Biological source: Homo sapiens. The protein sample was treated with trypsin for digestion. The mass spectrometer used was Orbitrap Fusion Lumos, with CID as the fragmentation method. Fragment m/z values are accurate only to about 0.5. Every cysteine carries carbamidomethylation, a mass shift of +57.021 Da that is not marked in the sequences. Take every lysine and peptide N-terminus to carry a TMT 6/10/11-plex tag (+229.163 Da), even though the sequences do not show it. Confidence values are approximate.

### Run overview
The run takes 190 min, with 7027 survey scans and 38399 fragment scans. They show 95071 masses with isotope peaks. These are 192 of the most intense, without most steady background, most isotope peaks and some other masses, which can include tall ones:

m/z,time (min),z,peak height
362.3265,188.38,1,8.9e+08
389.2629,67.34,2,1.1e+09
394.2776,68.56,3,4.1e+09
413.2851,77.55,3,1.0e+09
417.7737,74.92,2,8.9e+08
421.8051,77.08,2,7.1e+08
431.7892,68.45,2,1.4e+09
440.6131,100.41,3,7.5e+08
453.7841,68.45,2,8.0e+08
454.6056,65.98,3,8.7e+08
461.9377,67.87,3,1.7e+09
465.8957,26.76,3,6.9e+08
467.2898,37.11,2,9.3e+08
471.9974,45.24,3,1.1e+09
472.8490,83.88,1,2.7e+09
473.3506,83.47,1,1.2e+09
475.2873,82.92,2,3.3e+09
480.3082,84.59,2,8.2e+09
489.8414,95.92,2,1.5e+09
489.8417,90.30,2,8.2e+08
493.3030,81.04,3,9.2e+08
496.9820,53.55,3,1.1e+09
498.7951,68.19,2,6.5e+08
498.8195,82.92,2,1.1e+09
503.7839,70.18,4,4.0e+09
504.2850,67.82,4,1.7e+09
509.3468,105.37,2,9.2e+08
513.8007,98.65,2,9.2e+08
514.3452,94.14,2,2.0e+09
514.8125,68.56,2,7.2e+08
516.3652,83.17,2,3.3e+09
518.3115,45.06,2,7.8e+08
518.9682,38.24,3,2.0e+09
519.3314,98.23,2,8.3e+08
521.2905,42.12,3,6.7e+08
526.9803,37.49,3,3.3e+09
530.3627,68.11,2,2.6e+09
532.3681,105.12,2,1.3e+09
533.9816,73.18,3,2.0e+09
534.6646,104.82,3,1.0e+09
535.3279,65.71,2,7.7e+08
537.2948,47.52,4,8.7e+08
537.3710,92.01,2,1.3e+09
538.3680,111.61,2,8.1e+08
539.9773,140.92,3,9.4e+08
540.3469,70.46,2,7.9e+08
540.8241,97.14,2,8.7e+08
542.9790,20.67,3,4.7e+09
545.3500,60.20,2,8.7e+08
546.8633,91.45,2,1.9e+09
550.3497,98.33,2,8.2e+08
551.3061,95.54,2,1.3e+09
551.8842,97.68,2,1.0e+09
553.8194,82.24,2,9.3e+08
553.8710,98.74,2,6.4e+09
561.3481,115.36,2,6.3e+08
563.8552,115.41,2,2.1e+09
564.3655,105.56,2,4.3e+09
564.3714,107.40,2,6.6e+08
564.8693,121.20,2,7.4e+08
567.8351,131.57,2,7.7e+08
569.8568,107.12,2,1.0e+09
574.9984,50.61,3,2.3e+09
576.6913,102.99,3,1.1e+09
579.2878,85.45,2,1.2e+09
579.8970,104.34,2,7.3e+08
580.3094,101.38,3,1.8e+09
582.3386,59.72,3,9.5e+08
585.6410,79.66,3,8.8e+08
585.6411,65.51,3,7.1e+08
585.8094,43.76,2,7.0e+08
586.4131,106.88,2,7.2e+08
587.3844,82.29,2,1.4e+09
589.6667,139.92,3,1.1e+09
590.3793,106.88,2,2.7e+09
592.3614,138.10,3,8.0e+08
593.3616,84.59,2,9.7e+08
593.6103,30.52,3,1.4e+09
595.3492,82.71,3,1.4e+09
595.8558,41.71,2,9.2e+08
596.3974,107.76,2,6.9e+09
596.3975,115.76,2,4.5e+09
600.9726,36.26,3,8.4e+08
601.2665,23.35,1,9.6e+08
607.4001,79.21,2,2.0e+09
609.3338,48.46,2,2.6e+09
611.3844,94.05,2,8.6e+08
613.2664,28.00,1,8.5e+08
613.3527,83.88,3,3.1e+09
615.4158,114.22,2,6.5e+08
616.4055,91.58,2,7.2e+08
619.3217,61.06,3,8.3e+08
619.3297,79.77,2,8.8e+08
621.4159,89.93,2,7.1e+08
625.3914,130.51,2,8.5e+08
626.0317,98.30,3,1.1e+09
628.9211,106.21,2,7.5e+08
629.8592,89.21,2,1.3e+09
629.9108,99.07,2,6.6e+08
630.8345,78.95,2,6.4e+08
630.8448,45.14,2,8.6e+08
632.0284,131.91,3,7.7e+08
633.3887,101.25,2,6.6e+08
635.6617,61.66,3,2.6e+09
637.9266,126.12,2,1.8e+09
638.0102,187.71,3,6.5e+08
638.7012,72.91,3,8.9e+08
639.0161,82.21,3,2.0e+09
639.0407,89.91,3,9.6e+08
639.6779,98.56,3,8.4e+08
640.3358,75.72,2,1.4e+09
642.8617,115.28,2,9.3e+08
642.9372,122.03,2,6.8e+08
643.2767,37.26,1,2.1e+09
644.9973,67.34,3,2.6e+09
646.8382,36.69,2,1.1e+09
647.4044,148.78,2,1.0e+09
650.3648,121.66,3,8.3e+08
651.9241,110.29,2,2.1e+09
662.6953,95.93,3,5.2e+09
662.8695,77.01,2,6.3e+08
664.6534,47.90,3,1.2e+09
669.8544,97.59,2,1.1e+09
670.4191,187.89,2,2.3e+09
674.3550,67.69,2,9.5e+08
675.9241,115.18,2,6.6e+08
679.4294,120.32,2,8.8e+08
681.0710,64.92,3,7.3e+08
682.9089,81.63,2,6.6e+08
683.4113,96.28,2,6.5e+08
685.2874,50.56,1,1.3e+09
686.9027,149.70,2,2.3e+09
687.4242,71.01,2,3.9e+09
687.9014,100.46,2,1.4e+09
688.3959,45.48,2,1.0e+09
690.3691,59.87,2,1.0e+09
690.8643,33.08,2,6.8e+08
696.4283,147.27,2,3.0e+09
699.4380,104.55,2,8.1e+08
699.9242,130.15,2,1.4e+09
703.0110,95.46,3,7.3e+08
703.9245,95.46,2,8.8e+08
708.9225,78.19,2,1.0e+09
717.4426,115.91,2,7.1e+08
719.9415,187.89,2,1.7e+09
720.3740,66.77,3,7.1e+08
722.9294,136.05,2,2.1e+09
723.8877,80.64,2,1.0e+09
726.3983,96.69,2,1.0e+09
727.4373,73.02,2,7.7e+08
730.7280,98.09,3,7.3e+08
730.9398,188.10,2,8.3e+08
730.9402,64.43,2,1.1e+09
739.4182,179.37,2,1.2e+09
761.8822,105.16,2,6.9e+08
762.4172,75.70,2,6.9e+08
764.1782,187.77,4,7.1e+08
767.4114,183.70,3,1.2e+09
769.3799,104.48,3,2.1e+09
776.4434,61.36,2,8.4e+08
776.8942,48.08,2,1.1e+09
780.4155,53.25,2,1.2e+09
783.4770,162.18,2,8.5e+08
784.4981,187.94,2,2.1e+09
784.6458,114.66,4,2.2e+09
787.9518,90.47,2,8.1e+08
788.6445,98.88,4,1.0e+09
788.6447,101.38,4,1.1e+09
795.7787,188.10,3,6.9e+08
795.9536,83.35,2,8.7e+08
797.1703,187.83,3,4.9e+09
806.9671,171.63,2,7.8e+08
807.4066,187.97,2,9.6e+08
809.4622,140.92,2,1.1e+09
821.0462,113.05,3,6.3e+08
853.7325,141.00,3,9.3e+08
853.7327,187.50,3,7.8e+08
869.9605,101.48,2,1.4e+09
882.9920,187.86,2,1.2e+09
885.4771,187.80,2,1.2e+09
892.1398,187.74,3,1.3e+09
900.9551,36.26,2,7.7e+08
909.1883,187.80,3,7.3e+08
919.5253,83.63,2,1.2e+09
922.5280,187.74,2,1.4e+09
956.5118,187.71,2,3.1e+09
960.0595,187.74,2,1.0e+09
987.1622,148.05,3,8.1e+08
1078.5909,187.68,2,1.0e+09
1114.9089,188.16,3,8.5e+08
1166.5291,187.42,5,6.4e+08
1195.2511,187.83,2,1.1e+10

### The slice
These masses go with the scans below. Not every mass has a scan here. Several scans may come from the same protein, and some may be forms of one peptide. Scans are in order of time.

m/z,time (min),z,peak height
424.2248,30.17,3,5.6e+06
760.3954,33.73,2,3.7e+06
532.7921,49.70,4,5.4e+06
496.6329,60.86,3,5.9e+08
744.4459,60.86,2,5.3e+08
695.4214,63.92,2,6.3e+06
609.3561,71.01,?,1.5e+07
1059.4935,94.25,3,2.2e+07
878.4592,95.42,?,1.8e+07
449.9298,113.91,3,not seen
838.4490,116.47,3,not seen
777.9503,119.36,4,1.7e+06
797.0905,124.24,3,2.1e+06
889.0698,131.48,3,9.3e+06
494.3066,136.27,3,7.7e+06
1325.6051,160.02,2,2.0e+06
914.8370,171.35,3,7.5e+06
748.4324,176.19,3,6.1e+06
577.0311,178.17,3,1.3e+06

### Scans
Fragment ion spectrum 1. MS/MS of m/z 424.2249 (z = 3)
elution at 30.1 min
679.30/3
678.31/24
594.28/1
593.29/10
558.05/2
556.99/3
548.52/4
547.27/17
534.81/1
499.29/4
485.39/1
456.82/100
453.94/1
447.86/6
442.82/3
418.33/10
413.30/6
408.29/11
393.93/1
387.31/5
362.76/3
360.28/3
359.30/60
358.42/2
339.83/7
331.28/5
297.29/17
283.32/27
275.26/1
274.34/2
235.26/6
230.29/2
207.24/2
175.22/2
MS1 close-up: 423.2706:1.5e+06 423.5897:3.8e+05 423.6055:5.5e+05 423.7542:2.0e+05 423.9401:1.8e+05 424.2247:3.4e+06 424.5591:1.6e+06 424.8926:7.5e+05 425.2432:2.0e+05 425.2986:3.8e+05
Fragment ions: 175.22 is y1 | 297.29 is b3++ | 339.83 is y5++ | 359.30 is b1 | 360.28 is b1 M+1 | 362.76 is b4++ | 387.31 is y3 | 408.29 is y6++ | 418.33 is precursor-H2O+++ | 442.82 is b5++ | 456.82 is y7++ | 499.29 is b6++ | 547.27 is y4 | 593.29 is b3 | 594.28 is b3 M+1 | 678.31 is y5 | 679.30 is y5 M+1
Proposed sequence: EPHMCLVR
How sure: 99%
Close rivals: none found

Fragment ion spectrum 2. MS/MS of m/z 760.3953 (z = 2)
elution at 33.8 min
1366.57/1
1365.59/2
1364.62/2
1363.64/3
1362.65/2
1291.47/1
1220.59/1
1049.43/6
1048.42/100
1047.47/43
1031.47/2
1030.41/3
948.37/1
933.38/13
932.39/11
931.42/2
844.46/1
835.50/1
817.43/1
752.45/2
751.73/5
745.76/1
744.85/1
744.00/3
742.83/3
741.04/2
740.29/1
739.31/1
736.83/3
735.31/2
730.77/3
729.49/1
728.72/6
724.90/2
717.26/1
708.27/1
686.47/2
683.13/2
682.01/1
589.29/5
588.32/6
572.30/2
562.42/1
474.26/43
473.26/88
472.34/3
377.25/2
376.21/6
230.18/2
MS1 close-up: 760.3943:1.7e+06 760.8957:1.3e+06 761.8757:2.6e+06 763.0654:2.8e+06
Fragment ions: 376.21 is y1 | 377.25 is y1 M+1 | 473.26 is y2 or b3 | 572.30 is b4 | 588.32 is y3 | 686.47 is b5 | 932.39 is b7 | 1047.47 is y7
Proposed sequence: AGDVNMDDPK
How sure: 99%
Close rivals: none found

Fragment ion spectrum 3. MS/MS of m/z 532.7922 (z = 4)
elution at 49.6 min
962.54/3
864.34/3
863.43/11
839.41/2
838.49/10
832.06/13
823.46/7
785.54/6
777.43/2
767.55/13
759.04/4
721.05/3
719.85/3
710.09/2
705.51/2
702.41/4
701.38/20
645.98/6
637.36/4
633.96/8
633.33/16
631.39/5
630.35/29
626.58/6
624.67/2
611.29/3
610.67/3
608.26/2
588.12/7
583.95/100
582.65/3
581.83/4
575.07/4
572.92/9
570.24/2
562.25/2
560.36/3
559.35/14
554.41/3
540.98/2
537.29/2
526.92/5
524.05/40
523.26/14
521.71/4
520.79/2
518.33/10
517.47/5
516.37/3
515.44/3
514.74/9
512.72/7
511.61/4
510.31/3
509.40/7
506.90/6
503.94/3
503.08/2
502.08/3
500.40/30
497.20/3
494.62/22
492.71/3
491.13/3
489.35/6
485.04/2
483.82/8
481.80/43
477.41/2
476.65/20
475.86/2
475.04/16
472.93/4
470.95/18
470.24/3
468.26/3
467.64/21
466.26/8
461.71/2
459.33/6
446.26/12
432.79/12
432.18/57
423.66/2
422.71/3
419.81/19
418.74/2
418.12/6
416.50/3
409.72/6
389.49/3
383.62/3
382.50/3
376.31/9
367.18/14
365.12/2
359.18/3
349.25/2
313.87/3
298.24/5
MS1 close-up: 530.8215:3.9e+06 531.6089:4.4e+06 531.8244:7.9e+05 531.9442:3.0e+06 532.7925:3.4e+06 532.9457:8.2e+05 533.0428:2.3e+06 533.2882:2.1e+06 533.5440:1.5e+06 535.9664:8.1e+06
Fragment ions: 359.18 is y3 | 367.18 is b1 | 419.81 is y8++ | 432.18 is b6++ | 446.26 is y4 | 466.26 is b2 | 476.65 is b11+++ | 481.80 is b7++ | 500.40 is b12+++ | 524.05 is b13+++ | 559.35 is y5 | 560.36 is y5 M+1 | 572.92 is b9-H2O++ | 583.95 is y11++ | 630.35 is y6 | 631.39 is y6 M+1 | 633.33 is y12++ | 701.38 is y7 | 702.41 is y7 M+1 | 767.55 is y15++ | 832.06 is y16++ | 838.49 is y8 | 839.41 is y8 M+1 | 863.43 is b6 | 864.34 is b6 M+1 | 962.54 is b7
Proposed sequence: HVED[Dehydrated]GNVTVQHAALSALR
How sure: 80%
Close rivals: anything else, 20%

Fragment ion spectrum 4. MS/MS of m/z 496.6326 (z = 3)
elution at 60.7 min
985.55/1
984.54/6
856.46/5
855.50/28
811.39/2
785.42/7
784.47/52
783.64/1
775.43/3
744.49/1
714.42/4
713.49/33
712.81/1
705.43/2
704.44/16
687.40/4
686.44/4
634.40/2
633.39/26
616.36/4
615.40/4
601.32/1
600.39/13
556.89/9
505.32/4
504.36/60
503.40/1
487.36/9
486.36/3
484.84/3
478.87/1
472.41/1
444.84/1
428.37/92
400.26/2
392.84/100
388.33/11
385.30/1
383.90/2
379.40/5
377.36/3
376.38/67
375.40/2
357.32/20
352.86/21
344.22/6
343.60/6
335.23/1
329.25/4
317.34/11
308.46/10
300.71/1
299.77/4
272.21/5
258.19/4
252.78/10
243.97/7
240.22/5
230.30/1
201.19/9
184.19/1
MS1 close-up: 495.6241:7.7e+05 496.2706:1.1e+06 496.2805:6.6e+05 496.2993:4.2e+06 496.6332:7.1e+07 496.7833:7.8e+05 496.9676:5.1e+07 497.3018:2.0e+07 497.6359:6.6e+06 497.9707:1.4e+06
Fragment ions: 252.78 is y2++ | 317.34 is y3++ | 352.86 is y4++ | 357.32 is b4++ | 376.38 is y1 | 377.36 is y1 M+1 | 379.40 is y5-H2O++ | 388.33 is y5++ | 392.84 is b5++ | 428.37 is b6++ | 486.36 is y2-H2O | 487.36 is y2-NH3 | 504.36 is y2 | 505.32 is y2 M+1 | 556.89 is b8++ | 600.39 is b3 | 601.32 is b3 M+1 | 615.40 is y3-H2O | 616.36 is y3-NH3 | 633.39 is y3 | 634.40 is y3 M+1 | 686.44 is y4-H2O | 704.44 is y4 | 705.43 is y4 M+1 | 713.49 is b4 | 714.42 is b4 M+1 | 775.43 is y5 | 784.47 is b5 | 785.42 is b5 M+1 | 855.50 is b6 | 856.46 is b6 M+1 | 984.54 is b7 | 985.55 is b7 M+1
Proposed sequence: LEQIAAEQK
How sure: 99%
Close rivals: none found

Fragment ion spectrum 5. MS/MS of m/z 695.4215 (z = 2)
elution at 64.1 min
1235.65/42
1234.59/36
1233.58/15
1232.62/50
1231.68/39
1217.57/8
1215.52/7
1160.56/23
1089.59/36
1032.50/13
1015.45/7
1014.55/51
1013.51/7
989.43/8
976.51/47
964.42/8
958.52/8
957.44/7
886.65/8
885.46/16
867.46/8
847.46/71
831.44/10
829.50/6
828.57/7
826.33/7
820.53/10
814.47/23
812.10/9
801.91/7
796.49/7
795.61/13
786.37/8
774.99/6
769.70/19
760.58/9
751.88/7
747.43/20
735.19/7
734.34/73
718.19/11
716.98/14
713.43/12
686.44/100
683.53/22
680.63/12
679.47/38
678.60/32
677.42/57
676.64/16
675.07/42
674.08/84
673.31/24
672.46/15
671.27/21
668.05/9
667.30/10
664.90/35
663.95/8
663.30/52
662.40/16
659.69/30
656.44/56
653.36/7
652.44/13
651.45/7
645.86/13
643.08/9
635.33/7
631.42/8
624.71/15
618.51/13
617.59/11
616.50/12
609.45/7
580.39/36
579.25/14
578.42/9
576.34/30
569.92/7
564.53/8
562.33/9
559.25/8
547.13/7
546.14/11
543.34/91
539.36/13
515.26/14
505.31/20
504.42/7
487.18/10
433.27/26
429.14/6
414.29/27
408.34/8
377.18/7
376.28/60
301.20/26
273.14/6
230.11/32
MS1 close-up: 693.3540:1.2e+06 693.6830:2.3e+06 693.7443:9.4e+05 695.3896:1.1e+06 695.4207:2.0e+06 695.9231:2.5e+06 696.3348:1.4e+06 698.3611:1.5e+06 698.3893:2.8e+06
Fragment ions: 273.14 is a1 | 301.20 is b1 | 376.28 is y1 | 377.18 is y1 M+1 | 414.29 is b2 | 505.31 is y2 | 515.26 is a3 | 543.34 is b3 | 559.25 is y3-NH3 | 576.34 is y3 | 656.44 is b4 | 677.42 is y4 | 678.60 is y4 M+1 | 686.44 is precursor-H2O++ | 713.43 is b5 | 734.34 is y5 | 735.19 is y5 M+1 | 814.47 is b6 | 847.46 is y6 | 867.46 is b7-H2O | 885.46 is b7 | 886.65 is b7 M+1 | 958.52 is y7-H2O | 976.51 is y7 | 1014.55 is b8 | 1015.45 is b8 M+1 | 1089.59 is y8
Proposed sequence: ALELGTAEK
How sure: 99%
Close rivals: none found

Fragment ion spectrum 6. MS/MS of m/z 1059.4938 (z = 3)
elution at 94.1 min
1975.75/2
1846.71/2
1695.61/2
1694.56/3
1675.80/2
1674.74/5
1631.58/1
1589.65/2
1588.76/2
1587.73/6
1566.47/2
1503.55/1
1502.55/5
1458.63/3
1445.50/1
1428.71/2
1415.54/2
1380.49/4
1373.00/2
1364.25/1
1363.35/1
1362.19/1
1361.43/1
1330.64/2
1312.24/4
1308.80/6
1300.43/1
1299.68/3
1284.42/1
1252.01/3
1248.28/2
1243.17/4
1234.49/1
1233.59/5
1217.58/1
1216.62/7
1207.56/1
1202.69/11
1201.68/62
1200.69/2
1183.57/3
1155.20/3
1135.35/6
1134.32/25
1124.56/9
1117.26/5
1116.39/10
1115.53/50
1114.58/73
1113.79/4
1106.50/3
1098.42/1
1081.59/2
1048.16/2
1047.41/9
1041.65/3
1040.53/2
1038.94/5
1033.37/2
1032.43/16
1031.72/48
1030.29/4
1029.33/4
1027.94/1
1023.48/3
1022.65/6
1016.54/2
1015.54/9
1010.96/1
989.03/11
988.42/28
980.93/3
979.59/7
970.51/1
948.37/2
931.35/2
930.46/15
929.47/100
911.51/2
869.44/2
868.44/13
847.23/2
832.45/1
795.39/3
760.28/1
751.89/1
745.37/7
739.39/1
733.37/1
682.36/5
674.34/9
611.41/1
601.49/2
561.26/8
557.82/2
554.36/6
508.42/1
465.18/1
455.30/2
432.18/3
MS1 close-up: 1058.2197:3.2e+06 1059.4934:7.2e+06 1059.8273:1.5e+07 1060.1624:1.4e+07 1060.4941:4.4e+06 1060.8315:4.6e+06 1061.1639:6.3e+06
Fragment ions: 432.18 is y3 | 455.30 is b3 | 554.36 is b4 | 561.26 is y4 | 674.34 is y5 | 682.36 is b6 | 745.37 is y6 | 795.39 is y15++ | 868.44 is b8 | 869.44 is b8 M+1 | 929.47 is y8 | 930.46 is y8 M+1 | 979.59 is y18-H2O++ | 980.93 is b18++ | 988.42 is y18++ | 1015.54 is b9 | 1016.54 is b9 M+1 | 1022.65 is b19-H2O++ | 1031.72 is b19++ | 1032.43 is y19++ | 1040.53 is y9-H2O | 1114.58 is b10 | 1115.53 is y10 | 1116.39 is y10 M+1 | 1124.56 is b21++ | 1155.20 is y21++ | 1183.57 is b11-H2O | 1201.68 is b11 | 1202.69 is b11 M+1 | 1216.62 is y11 | 1217.58 is y11 M+1 | 1243.17 is b24-H2O++ | 1252.01 is b24++ | 1299.68 is b25-H2O++ | 1308.80 is b25++ | 1312.24 is y25++ | 1330.64 is y12 | 1458.63 is b13 | 1502.55 is y14 | 1503.55 is y14 M+1 | 1587.73 is b14 | 1588.76 is b14 M+1 | 1674.74 is b15 | 1675.80 is b15 M+1 | 1975.75 is y18
Proposed sequence: PGAVGAGEFVSPCESGDNTGEPSALEEQR
How sure: 98%
Close rivals: none found

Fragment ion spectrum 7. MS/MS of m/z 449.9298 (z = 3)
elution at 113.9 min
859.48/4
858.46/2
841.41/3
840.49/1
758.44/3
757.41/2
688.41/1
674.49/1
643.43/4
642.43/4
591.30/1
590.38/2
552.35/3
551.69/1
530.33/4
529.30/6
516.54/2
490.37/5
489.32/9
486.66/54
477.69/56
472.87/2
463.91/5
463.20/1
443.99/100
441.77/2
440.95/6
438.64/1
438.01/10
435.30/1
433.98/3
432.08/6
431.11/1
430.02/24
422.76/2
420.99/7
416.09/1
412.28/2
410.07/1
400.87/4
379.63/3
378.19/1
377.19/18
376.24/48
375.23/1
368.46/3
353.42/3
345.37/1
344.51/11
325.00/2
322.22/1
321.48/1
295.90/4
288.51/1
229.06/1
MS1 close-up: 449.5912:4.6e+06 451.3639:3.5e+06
Fragment ions: no assignments
Proposed sequence: not identified

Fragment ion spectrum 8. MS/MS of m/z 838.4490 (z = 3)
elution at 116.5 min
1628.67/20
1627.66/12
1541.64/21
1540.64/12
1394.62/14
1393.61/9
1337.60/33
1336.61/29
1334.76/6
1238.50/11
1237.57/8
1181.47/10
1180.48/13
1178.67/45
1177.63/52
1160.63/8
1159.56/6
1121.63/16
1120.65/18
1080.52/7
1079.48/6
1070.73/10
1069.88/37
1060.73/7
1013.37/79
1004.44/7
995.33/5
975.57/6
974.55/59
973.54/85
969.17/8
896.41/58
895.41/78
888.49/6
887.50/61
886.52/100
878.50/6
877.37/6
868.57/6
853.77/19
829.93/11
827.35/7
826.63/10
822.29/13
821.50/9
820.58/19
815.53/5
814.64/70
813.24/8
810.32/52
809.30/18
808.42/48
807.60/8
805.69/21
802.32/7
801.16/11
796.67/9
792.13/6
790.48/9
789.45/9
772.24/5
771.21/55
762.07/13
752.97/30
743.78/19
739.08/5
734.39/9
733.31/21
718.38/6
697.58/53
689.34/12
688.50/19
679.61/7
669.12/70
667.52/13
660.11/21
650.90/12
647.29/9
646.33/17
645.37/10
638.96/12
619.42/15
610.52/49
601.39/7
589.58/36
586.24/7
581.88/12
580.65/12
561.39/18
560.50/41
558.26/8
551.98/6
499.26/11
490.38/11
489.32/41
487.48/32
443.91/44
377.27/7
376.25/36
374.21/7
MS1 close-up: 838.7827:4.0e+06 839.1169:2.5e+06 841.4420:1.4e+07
Fragment ions: 374.21 is b2 | 376.25 is y1 | 377.27 is y1 M+1 | 443.91 is y6++ | 487.48 is y7++ | 489.32 is y2 | 490.38 is y2 M+1 | 558.26 is b4 | 560.50 is y3 | 561.39 is y3 M+1 | 589.58 is y9++ | 610.52 is b11-H2O++ | 619.42 is b11++ | 638.96 is y10++ | 645.37 is b5 | 667.52 is y11++ | 669.12 is b12++ | 688.50 is y4 or b13-H2O++ | 697.58 is b13++ | 718.38 is y12++ | 771.21 is b14++ | 789.45 is y5 | 808.42 is b6 | 809.30 is b6 M+1 | 810.32 is y14++ | 814.64 is b15++ | 853.77 is y15++ or b16-H2O++ | 868.57 is y6-H2O | 877.37 is b7-H2O | 886.52 is y6 | 887.50 is y6 M+1 | 895.41 is b7 | 973.54 is y7 | 974.55 is y7 M+1 | 1013.37 is b19++ | 1060.73 is b20-H2O++ | 1079.48 is b9 | 1120.65 is y8 | 1121.63 is y8 M+1 | 1159.56 is y9-H2O | 1160.63 is y9-NH3 | 1177.63 is y9 | 1178.67 is y9 M+1 | 1180.48 is b10 | 1181.47 is b10 M+1 | 1237.57 is b11 | 1336.61 is b12 | 1393.61 is b13 | 1540.64 is b14 | 1627.66 is b15
Proposed sequence: GSPSSYSPSTGVGFSPTQALK
How sure: 99%
Close rivals: none found

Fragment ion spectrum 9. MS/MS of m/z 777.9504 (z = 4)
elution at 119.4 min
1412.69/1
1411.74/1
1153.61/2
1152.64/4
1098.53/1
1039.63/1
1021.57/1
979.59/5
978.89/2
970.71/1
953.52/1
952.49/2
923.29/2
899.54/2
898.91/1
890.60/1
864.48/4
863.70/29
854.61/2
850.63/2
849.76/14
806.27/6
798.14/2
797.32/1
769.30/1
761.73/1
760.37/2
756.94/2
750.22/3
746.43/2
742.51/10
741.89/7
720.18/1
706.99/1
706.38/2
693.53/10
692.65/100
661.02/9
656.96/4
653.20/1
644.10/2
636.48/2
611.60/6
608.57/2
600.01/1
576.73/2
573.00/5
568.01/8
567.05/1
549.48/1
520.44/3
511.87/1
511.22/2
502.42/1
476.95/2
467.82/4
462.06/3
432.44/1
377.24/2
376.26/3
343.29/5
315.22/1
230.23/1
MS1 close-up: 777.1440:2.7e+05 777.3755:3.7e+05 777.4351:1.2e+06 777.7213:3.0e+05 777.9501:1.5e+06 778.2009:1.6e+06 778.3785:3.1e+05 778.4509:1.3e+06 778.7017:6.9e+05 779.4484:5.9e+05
Fragment ions: 343.29 is b1 | 376.26 is y1 | 573.00 is y8++ | 656.96 is b11++ | 692.65 is y11++ | 742.51 is y4 | 849.76 is y14++ | 863.70 is b15++ | 952.49 is b8 | 953.52 is b8 M+1 | 1152.64 is b10 | 1153.61 is b10 M+1
Proposed sequence: LPPVGSTASLCVSQVPAAPAHPPLRK
How sure: 99%
Close rivals: none found

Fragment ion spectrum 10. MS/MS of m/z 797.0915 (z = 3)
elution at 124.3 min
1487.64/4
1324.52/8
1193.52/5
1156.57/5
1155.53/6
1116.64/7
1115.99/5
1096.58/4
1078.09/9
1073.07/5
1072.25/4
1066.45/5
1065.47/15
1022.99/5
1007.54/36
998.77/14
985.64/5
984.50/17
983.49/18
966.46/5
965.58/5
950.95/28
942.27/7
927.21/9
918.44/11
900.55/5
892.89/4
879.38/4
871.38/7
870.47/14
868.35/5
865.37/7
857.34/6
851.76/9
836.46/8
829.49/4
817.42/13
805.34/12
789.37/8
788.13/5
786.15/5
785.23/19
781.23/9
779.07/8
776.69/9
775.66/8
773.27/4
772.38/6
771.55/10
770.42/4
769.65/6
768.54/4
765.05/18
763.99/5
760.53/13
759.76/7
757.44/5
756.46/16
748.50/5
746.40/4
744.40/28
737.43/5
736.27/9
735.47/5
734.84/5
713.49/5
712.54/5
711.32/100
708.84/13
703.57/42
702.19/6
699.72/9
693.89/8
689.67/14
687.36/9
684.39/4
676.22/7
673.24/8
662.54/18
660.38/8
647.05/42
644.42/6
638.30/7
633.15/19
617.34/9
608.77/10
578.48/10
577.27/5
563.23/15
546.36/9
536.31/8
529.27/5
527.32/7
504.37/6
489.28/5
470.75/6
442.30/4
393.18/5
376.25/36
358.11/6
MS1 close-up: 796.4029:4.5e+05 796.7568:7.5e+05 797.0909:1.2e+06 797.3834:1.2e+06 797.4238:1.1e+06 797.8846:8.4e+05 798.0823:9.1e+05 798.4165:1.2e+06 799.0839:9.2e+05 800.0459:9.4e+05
Fragment ions: 376.25 is y1 | 536.31 is y2 | 578.48 is b8++ | 617.34 is y8++ | 647.05 is b9++ | 703.57 is b10++ | 756.46 is y4 | 757.44 is y4 M+1 | 817.42 is b12++ | 870.47 is y5 | 871.38 is y5 M+1 | 879.38 is b6 | 918.44 is b14-NH3++ or b14-H2O++ | 927.21 is b14++ | 966.46 is y6-NH3 | 983.49 is y6 | 1096.58 is y7 | 1155.53 is b8 | 1156.57 is b8 M+1
Proposed sequence: DGQVHLFEHILNGYCK selected as M+1
How sure: 98%
Close rivals: none found

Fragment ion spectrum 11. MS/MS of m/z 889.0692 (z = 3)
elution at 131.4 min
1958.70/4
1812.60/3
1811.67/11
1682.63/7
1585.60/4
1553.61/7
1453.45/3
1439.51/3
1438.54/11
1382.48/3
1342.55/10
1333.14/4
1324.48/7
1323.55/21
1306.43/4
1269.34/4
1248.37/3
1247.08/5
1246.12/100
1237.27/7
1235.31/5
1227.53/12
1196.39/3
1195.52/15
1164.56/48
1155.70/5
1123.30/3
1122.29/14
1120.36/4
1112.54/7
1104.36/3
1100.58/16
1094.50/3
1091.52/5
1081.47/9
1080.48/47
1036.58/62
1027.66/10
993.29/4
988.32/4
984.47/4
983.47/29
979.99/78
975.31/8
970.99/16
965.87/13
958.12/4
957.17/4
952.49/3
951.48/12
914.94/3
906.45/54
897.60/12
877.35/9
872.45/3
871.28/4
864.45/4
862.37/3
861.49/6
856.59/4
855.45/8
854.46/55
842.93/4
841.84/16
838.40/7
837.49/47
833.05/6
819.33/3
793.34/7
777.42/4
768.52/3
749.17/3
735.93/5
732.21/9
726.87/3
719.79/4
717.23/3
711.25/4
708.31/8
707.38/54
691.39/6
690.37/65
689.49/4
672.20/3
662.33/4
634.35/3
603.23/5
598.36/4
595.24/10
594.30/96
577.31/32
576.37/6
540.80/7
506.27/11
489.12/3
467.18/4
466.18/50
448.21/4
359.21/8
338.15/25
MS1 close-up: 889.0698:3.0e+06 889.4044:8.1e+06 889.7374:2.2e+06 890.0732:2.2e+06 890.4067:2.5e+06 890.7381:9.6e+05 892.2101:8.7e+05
Fragment ions: 338.15 is y2 | 359.21 is b1 | 448.21 is y3-H2O | 466.18 is y3 | 467.18 is y3 M+1 | 506.27 is b2 | 577.31 is b3 | 594.30 is y4 | 595.24 is y4 M+1 | 690.37 is b4 | 691.39 is b4 M+1 | 707.38 is y5 | 708.31 is y5 M+1 | 719.79 is b10++ | 735.93 is y11++ | 777.42 is b11++ | 793.34 is y12++ | 819.33 is b5-H2O | 837.49 is b5 | 838.40 is b5 M+1 | 841.84 is b12++ | 854.46 is y6 | 855.45 is y6 M+1 | 897.60 is b13-H2O++ | 906.45 is b13++ | 914.94 is y14++ | 951.48 is b6 | 952.49 is b6 M+1 | 970.99 is b14-H2O++ | 979.99 is b14++ | 983.47 is y7 | 984.47 is y7 M+1 | 988.32 is y15++ | 1027.66 is b15-H2O++ | 1036.58 is b15++ | 1080.48 is b7 or y17++ | 1091.52 is b16-H2O++ | 1094.50 is y8-H2O | 1100.58 is b16++ | 1112.54 is y8 | 1164.56 is b17++ | 1195.52 is b8 | 1196.39 is b8 M+1 | 1227.53 is y9 | 1246.12 is b18++ | 1323.55 is b9 | 1324.48 is b9 M+1 | 1342.55 is y10 | 1438.54 is b10 | 1439.51 is b10 M+1 | 1553.61 is b11 | 1585.60 is y12 | 1682.63 is b12 | 1811.67 is b13 or y14-NH3
Proposed sequence: EFAIM[Oxidation]NEDQDDEEFLQQYR
How sure: 99%
Close rivals: none found

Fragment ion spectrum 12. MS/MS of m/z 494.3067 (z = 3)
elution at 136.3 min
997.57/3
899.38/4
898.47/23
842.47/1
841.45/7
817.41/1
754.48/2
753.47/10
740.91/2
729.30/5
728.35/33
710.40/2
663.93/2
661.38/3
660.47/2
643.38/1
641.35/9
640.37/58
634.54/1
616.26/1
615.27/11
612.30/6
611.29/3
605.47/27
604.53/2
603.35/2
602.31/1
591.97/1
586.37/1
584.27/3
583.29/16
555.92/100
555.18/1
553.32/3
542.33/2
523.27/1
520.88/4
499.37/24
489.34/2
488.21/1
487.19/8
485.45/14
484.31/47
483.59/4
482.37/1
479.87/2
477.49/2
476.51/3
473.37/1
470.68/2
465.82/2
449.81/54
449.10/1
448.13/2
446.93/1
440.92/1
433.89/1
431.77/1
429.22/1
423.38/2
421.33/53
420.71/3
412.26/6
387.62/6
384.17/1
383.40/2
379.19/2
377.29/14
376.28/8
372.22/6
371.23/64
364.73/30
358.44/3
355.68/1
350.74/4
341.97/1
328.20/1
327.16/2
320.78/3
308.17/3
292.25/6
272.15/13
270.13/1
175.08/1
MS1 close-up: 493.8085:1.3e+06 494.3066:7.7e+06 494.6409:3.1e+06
Fragment ions: 272.15 is y2 | 292.25 is y5++ | 320.78 is y6++ | 364.73 is b4++ | 371.23 is y3 | 372.22 is y3 M+1 | 377.29 is y7++ | 412.26 is b5-H2O++ | 421.33 is b5++ | 449.81 is b6++ | 484.31 is y4 | 485.45 is y4 M+1 | 499.37 is b7++ | 553.32 is y10-H2O++ | 555.92 is b8++ | 583.29 is y5 | 584.27 is y5 M+1 | 605.47 is b9++ | 615.27 is b3 | 616.26 is b3 M+1 | 640.37 is y6 | 641.35 is y6 M+1 | 728.35 is b4 | 729.30 is b4 M+1 | 753.47 is y7 | 754.48 is y7 M+1 | 841.45 is b5 | 842.47 is b5 M+1 | 898.47 is b6 | 899.38 is b6 M+1 | 997.57 is b7
Proposed sequence: QQEILGVLVPR
How sure: 99%
Close rivals: none found

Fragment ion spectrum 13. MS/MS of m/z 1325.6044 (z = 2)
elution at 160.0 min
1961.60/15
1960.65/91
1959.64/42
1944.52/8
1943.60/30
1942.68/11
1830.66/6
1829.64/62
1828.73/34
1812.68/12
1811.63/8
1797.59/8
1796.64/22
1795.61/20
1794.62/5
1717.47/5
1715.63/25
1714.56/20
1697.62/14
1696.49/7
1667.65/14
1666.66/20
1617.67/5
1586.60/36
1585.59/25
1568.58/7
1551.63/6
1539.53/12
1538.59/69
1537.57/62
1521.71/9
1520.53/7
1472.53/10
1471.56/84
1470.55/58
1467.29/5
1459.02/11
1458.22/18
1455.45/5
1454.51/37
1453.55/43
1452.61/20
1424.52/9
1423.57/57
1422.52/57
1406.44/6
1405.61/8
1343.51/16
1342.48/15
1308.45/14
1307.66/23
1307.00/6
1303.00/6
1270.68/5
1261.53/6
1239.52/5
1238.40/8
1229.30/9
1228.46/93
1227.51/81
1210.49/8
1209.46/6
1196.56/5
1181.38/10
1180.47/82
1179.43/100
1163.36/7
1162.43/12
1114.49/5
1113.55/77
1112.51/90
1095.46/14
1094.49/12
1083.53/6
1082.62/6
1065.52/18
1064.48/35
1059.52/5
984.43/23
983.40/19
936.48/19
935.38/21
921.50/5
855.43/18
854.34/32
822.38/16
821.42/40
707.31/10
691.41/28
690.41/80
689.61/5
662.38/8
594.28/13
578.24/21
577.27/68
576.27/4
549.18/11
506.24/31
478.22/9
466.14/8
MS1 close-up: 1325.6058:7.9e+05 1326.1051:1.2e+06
Fragment ions: 466.14 is y3 | 478.22 is a2 | 506.24 is b2 | 549.18 is a3 | 576.27 is y4-H2O | 577.27 is b3 | 578.24 is b3 M+1 | 594.28 is y4 | 662.38 is a4 | 690.41 is b4 | 691.41 is b4 M+1 | 707.31 is y5 | 821.42 is b5 | 822.38 is b5 M+1 | 854.34 is y6 | 855.43 is y6 M+1 | 935.38 is b6 | 983.40 is y7 | 1064.48 is b7 | 1065.52 is b7 M+1 | 1094.49 is y8-H2O | 1095.46 is y8-NH3 | 1112.51 is y8 | 1113.55 is y8 M+1 | 1162.43 is b8-NH3 | 1163.36 is b8-NH3 M+1 | 1179.43 is b8 | 1180.47 is b8 M+1 | 1209.46 is y9-H2O | 1210.49 is y9-NH3 | 1227.51 is y9 | 1307.66 is b9 | 1342.48 is y10 | 1343.51 is y10 M+1 | 1405.61 is b10-NH3 | 1406.44 is b10-NH3 M+1 | 1422.52 is b10 | 1423.57 is b10 M+1 | 1452.61 is y11-H2O | 1453.55 is y11-NH3 | 1454.51 is y11-NH3 M+1 | 1470.55 is y11 | 1520.53 is b11-NH3 | 1521.71 is b11-NH3 M+1 | 1537.57 is b11 | 1538.59 is b11 M+1 | 1568.58 is y12-NH3 | 1585.59 is y12 | 1666.66 is b12 | 1667.65 is b12 M+1 | 1697.62 is y13-NH3 | 1714.56 is y13 | 1715.63 is y13 M+1 | 1795.61 is b13 | 1796.64 is b13 M+1 | 1811.63 is y14-NH3 | 1828.73 is y14 | 1942.68 is b14 | 1959.64 is y15
Proposed sequence: EFAIMNEDQDDEEFLQQYR selected as M+1
How sure: 70%
Close rivals: EFAIMN[Deamidated]EDQDDEEFLQQYR, 25%

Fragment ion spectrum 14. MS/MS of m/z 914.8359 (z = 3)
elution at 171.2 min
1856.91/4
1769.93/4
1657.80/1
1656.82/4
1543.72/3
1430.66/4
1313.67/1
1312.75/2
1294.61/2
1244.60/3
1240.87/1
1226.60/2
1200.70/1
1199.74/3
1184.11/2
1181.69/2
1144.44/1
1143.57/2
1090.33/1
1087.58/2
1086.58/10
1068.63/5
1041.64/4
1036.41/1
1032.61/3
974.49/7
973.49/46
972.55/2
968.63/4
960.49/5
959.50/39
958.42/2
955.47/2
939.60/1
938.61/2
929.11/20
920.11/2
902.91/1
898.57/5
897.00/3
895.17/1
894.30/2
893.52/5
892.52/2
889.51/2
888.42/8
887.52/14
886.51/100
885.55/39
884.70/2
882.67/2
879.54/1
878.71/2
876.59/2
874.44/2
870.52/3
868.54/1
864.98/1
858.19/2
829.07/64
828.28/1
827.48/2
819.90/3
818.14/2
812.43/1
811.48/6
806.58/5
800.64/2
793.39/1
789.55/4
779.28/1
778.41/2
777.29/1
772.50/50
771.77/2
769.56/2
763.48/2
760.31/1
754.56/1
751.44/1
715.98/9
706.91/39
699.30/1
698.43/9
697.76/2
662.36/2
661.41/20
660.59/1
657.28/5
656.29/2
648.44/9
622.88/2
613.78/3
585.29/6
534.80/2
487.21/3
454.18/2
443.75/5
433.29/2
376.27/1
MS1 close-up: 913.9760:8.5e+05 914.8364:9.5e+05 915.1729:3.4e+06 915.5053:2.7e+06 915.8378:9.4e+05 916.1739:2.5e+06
Fragment ions: 443.75 is y6++ | 487.21 is y7++ | 661.41 is y4 | 662.36 is y4 M+1 | 706.91 is y11++ or b11-H2O++ | 715.98 is b11++ | 763.48 is b12-H2O++ | 772.50 is b12++ | 789.55 is y5 | 800.64 is y13++ | 819.90 is b13-H2O++ | 829.07 is b13++ | 870.52 is b5-H2O | 885.55 is b14++ | 886.51 is y6 | 887.52 is y6 M+1 | 929.11 is b15++ | 959.50 is b6 | 960.49 is b6 M+1 | 968.63 is b16-H2O++ | 973.49 is y7 | 974.49 is y7 M+1 | 1032.61 is b17-H2O++ | 1041.64 is b17++ | 1068.63 is y8-H2O | 1086.58 is y8 | 1087.58 is y8 M+1 | 1143.57 is b8 | 1144.44 is b8 M+1 | 1199.74 is y9 | 1200.70 is y9 M+1 | 1244.60 is b9 | 1430.66 is b11 | 1543.72 is b12 | 1656.82 is b13 | 1657.80 is b13 M+1 | 1769.93 is b14 | 1856.91 is b15
Proposed sequence: QLCEQAPSTSVLLLSPQPMGK
How sure: 99%
Close rivals: none found

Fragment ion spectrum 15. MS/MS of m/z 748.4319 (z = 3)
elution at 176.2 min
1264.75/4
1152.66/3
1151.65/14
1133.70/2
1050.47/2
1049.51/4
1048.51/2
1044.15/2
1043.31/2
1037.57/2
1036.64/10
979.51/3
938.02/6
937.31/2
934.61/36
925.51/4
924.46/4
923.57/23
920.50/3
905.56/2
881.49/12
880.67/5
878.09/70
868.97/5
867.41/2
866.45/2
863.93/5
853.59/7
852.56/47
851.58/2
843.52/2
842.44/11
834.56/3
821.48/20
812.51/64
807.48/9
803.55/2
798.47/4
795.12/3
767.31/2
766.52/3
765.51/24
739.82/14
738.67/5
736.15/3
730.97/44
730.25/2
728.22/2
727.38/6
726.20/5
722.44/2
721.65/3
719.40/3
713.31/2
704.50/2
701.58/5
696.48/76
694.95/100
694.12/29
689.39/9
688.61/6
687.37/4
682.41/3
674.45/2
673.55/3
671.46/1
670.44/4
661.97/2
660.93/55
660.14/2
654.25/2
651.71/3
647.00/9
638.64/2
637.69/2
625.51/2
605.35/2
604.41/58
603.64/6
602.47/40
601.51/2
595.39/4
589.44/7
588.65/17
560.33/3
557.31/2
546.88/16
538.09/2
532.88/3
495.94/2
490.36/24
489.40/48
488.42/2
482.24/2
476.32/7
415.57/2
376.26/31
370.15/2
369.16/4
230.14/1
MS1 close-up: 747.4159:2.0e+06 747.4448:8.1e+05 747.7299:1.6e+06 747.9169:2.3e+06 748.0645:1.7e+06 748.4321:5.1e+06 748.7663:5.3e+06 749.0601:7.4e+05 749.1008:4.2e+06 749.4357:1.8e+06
Fragment ions: 376.26 is y1 | 489.40 is y2 | 546.88 is b8++ | 557.31 is b3 | 602.47 is y3 | 603.64 is y3 M+1 | 604.41 is b9++ | 660.93 is b10++ | 670.44 is b4 | 671.46 is b4 M+1 | 696.48 is b11++ | 701.58 is y10++ | 727.38 is b5 | 728.22 is b5 M+1 | 730.97 is b12-H2O++ | 739.82 is b12++ | 765.51 is y4 | 766.52 is y4 M+1 | 812.51 is b13-H2O++ | 821.48 is b13++ | 834.56 is y5-H2O | 842.44 is b6 | 843.52 is b6 M+1 | 852.56 is y5 | 853.59 is y5 M+1 | 878.09 is b14++ | 905.56 is y6-H2O | 923.57 is y6 | 924.46 is y6 M+1 | 934.61 is b15++ | 979.51 is b7 | 1036.64 is y7 | 1037.57 is y7 M+1 | 1151.65 is y8 | 1152.66 is y8 M+1 | 1264.75 is y9
Proposed sequence: QQALGDHLDLASYLLK
How sure: 99%
Close rivals: none found

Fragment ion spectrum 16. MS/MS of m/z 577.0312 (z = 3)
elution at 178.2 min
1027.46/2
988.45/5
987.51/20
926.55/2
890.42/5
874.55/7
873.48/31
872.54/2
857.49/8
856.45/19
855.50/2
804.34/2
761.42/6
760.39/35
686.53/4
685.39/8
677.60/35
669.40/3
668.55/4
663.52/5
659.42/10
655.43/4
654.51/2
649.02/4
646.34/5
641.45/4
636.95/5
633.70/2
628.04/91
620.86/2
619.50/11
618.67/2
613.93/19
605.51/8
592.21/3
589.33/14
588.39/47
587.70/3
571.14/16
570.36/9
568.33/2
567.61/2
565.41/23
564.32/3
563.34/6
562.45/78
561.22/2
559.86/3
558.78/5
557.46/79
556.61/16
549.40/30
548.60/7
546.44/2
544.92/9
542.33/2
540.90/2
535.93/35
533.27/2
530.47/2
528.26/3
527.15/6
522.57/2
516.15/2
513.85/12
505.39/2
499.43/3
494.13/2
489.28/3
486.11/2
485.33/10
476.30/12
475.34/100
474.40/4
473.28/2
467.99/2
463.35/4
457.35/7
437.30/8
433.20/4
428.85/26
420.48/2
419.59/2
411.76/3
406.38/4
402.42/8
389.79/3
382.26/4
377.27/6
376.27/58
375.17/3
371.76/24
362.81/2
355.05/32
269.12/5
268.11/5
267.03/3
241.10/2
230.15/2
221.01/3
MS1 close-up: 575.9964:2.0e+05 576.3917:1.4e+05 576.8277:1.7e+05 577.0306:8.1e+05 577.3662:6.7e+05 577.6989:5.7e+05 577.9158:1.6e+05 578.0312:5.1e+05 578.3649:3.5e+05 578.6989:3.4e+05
Fragment ions: no assignments
Proposed sequence: no peptide assigned

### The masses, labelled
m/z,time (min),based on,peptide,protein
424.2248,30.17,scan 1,EPHMCLVR,WDR43
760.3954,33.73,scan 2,AGDVNMDDPK,GTSE1
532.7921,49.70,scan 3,HVED[Dehydrated]GNVTVQHAALSALR (uncertain),"RAP1GDS1, if the peptide is right"
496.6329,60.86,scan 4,LEQIAAEQK,RALY
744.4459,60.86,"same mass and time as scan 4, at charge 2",LEQIAAEQK,RALY
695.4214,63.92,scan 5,ALELGTAEK,RAP1GDS1
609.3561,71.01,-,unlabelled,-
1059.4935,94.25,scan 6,PGAVGAGEFVSPCESGDNTGEPSALEEQR,TP53BP1
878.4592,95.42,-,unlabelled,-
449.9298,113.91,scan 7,unlabelled,-
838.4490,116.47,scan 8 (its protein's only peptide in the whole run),GSPSSYSPSTGVGFSPTQALK,SIK3 (rests on one peptide)
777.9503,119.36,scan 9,LPPVGSTASLCVSQVPAAPAHPPLRK,PLEKHG4
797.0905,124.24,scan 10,DGQVHLFEHILNGYCK selected as M+1,WDR43
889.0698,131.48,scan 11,EFAIM[Oxidation]NEDQDDEEFLQQYR,PDCL
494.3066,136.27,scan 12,QQEILGVLVPR,TELO2
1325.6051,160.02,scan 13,EFAIMNEDQDDEEFLQQYR selected as M+1 (uncertain),PDCL
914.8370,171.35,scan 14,QLCEQAPSTSVLLLSPQPMGK,AARS2
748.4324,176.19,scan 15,QQALGDHLDLASYLLK,PLEKHG4
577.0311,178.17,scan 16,unlabelled,-

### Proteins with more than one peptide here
- Scans 1 and 10: 2 peptides of WD repeat-containing protein 43 (WDR43, Q15061). These scans cover residues 293-308 and 368-375 of its 677 residues.
- Scans 9 and 15: 2 peptides of Puratrophin-1 (PLEKHG4, Q58EX7). These scans cover residues 649-674 and 847-862 of its 1191 residues.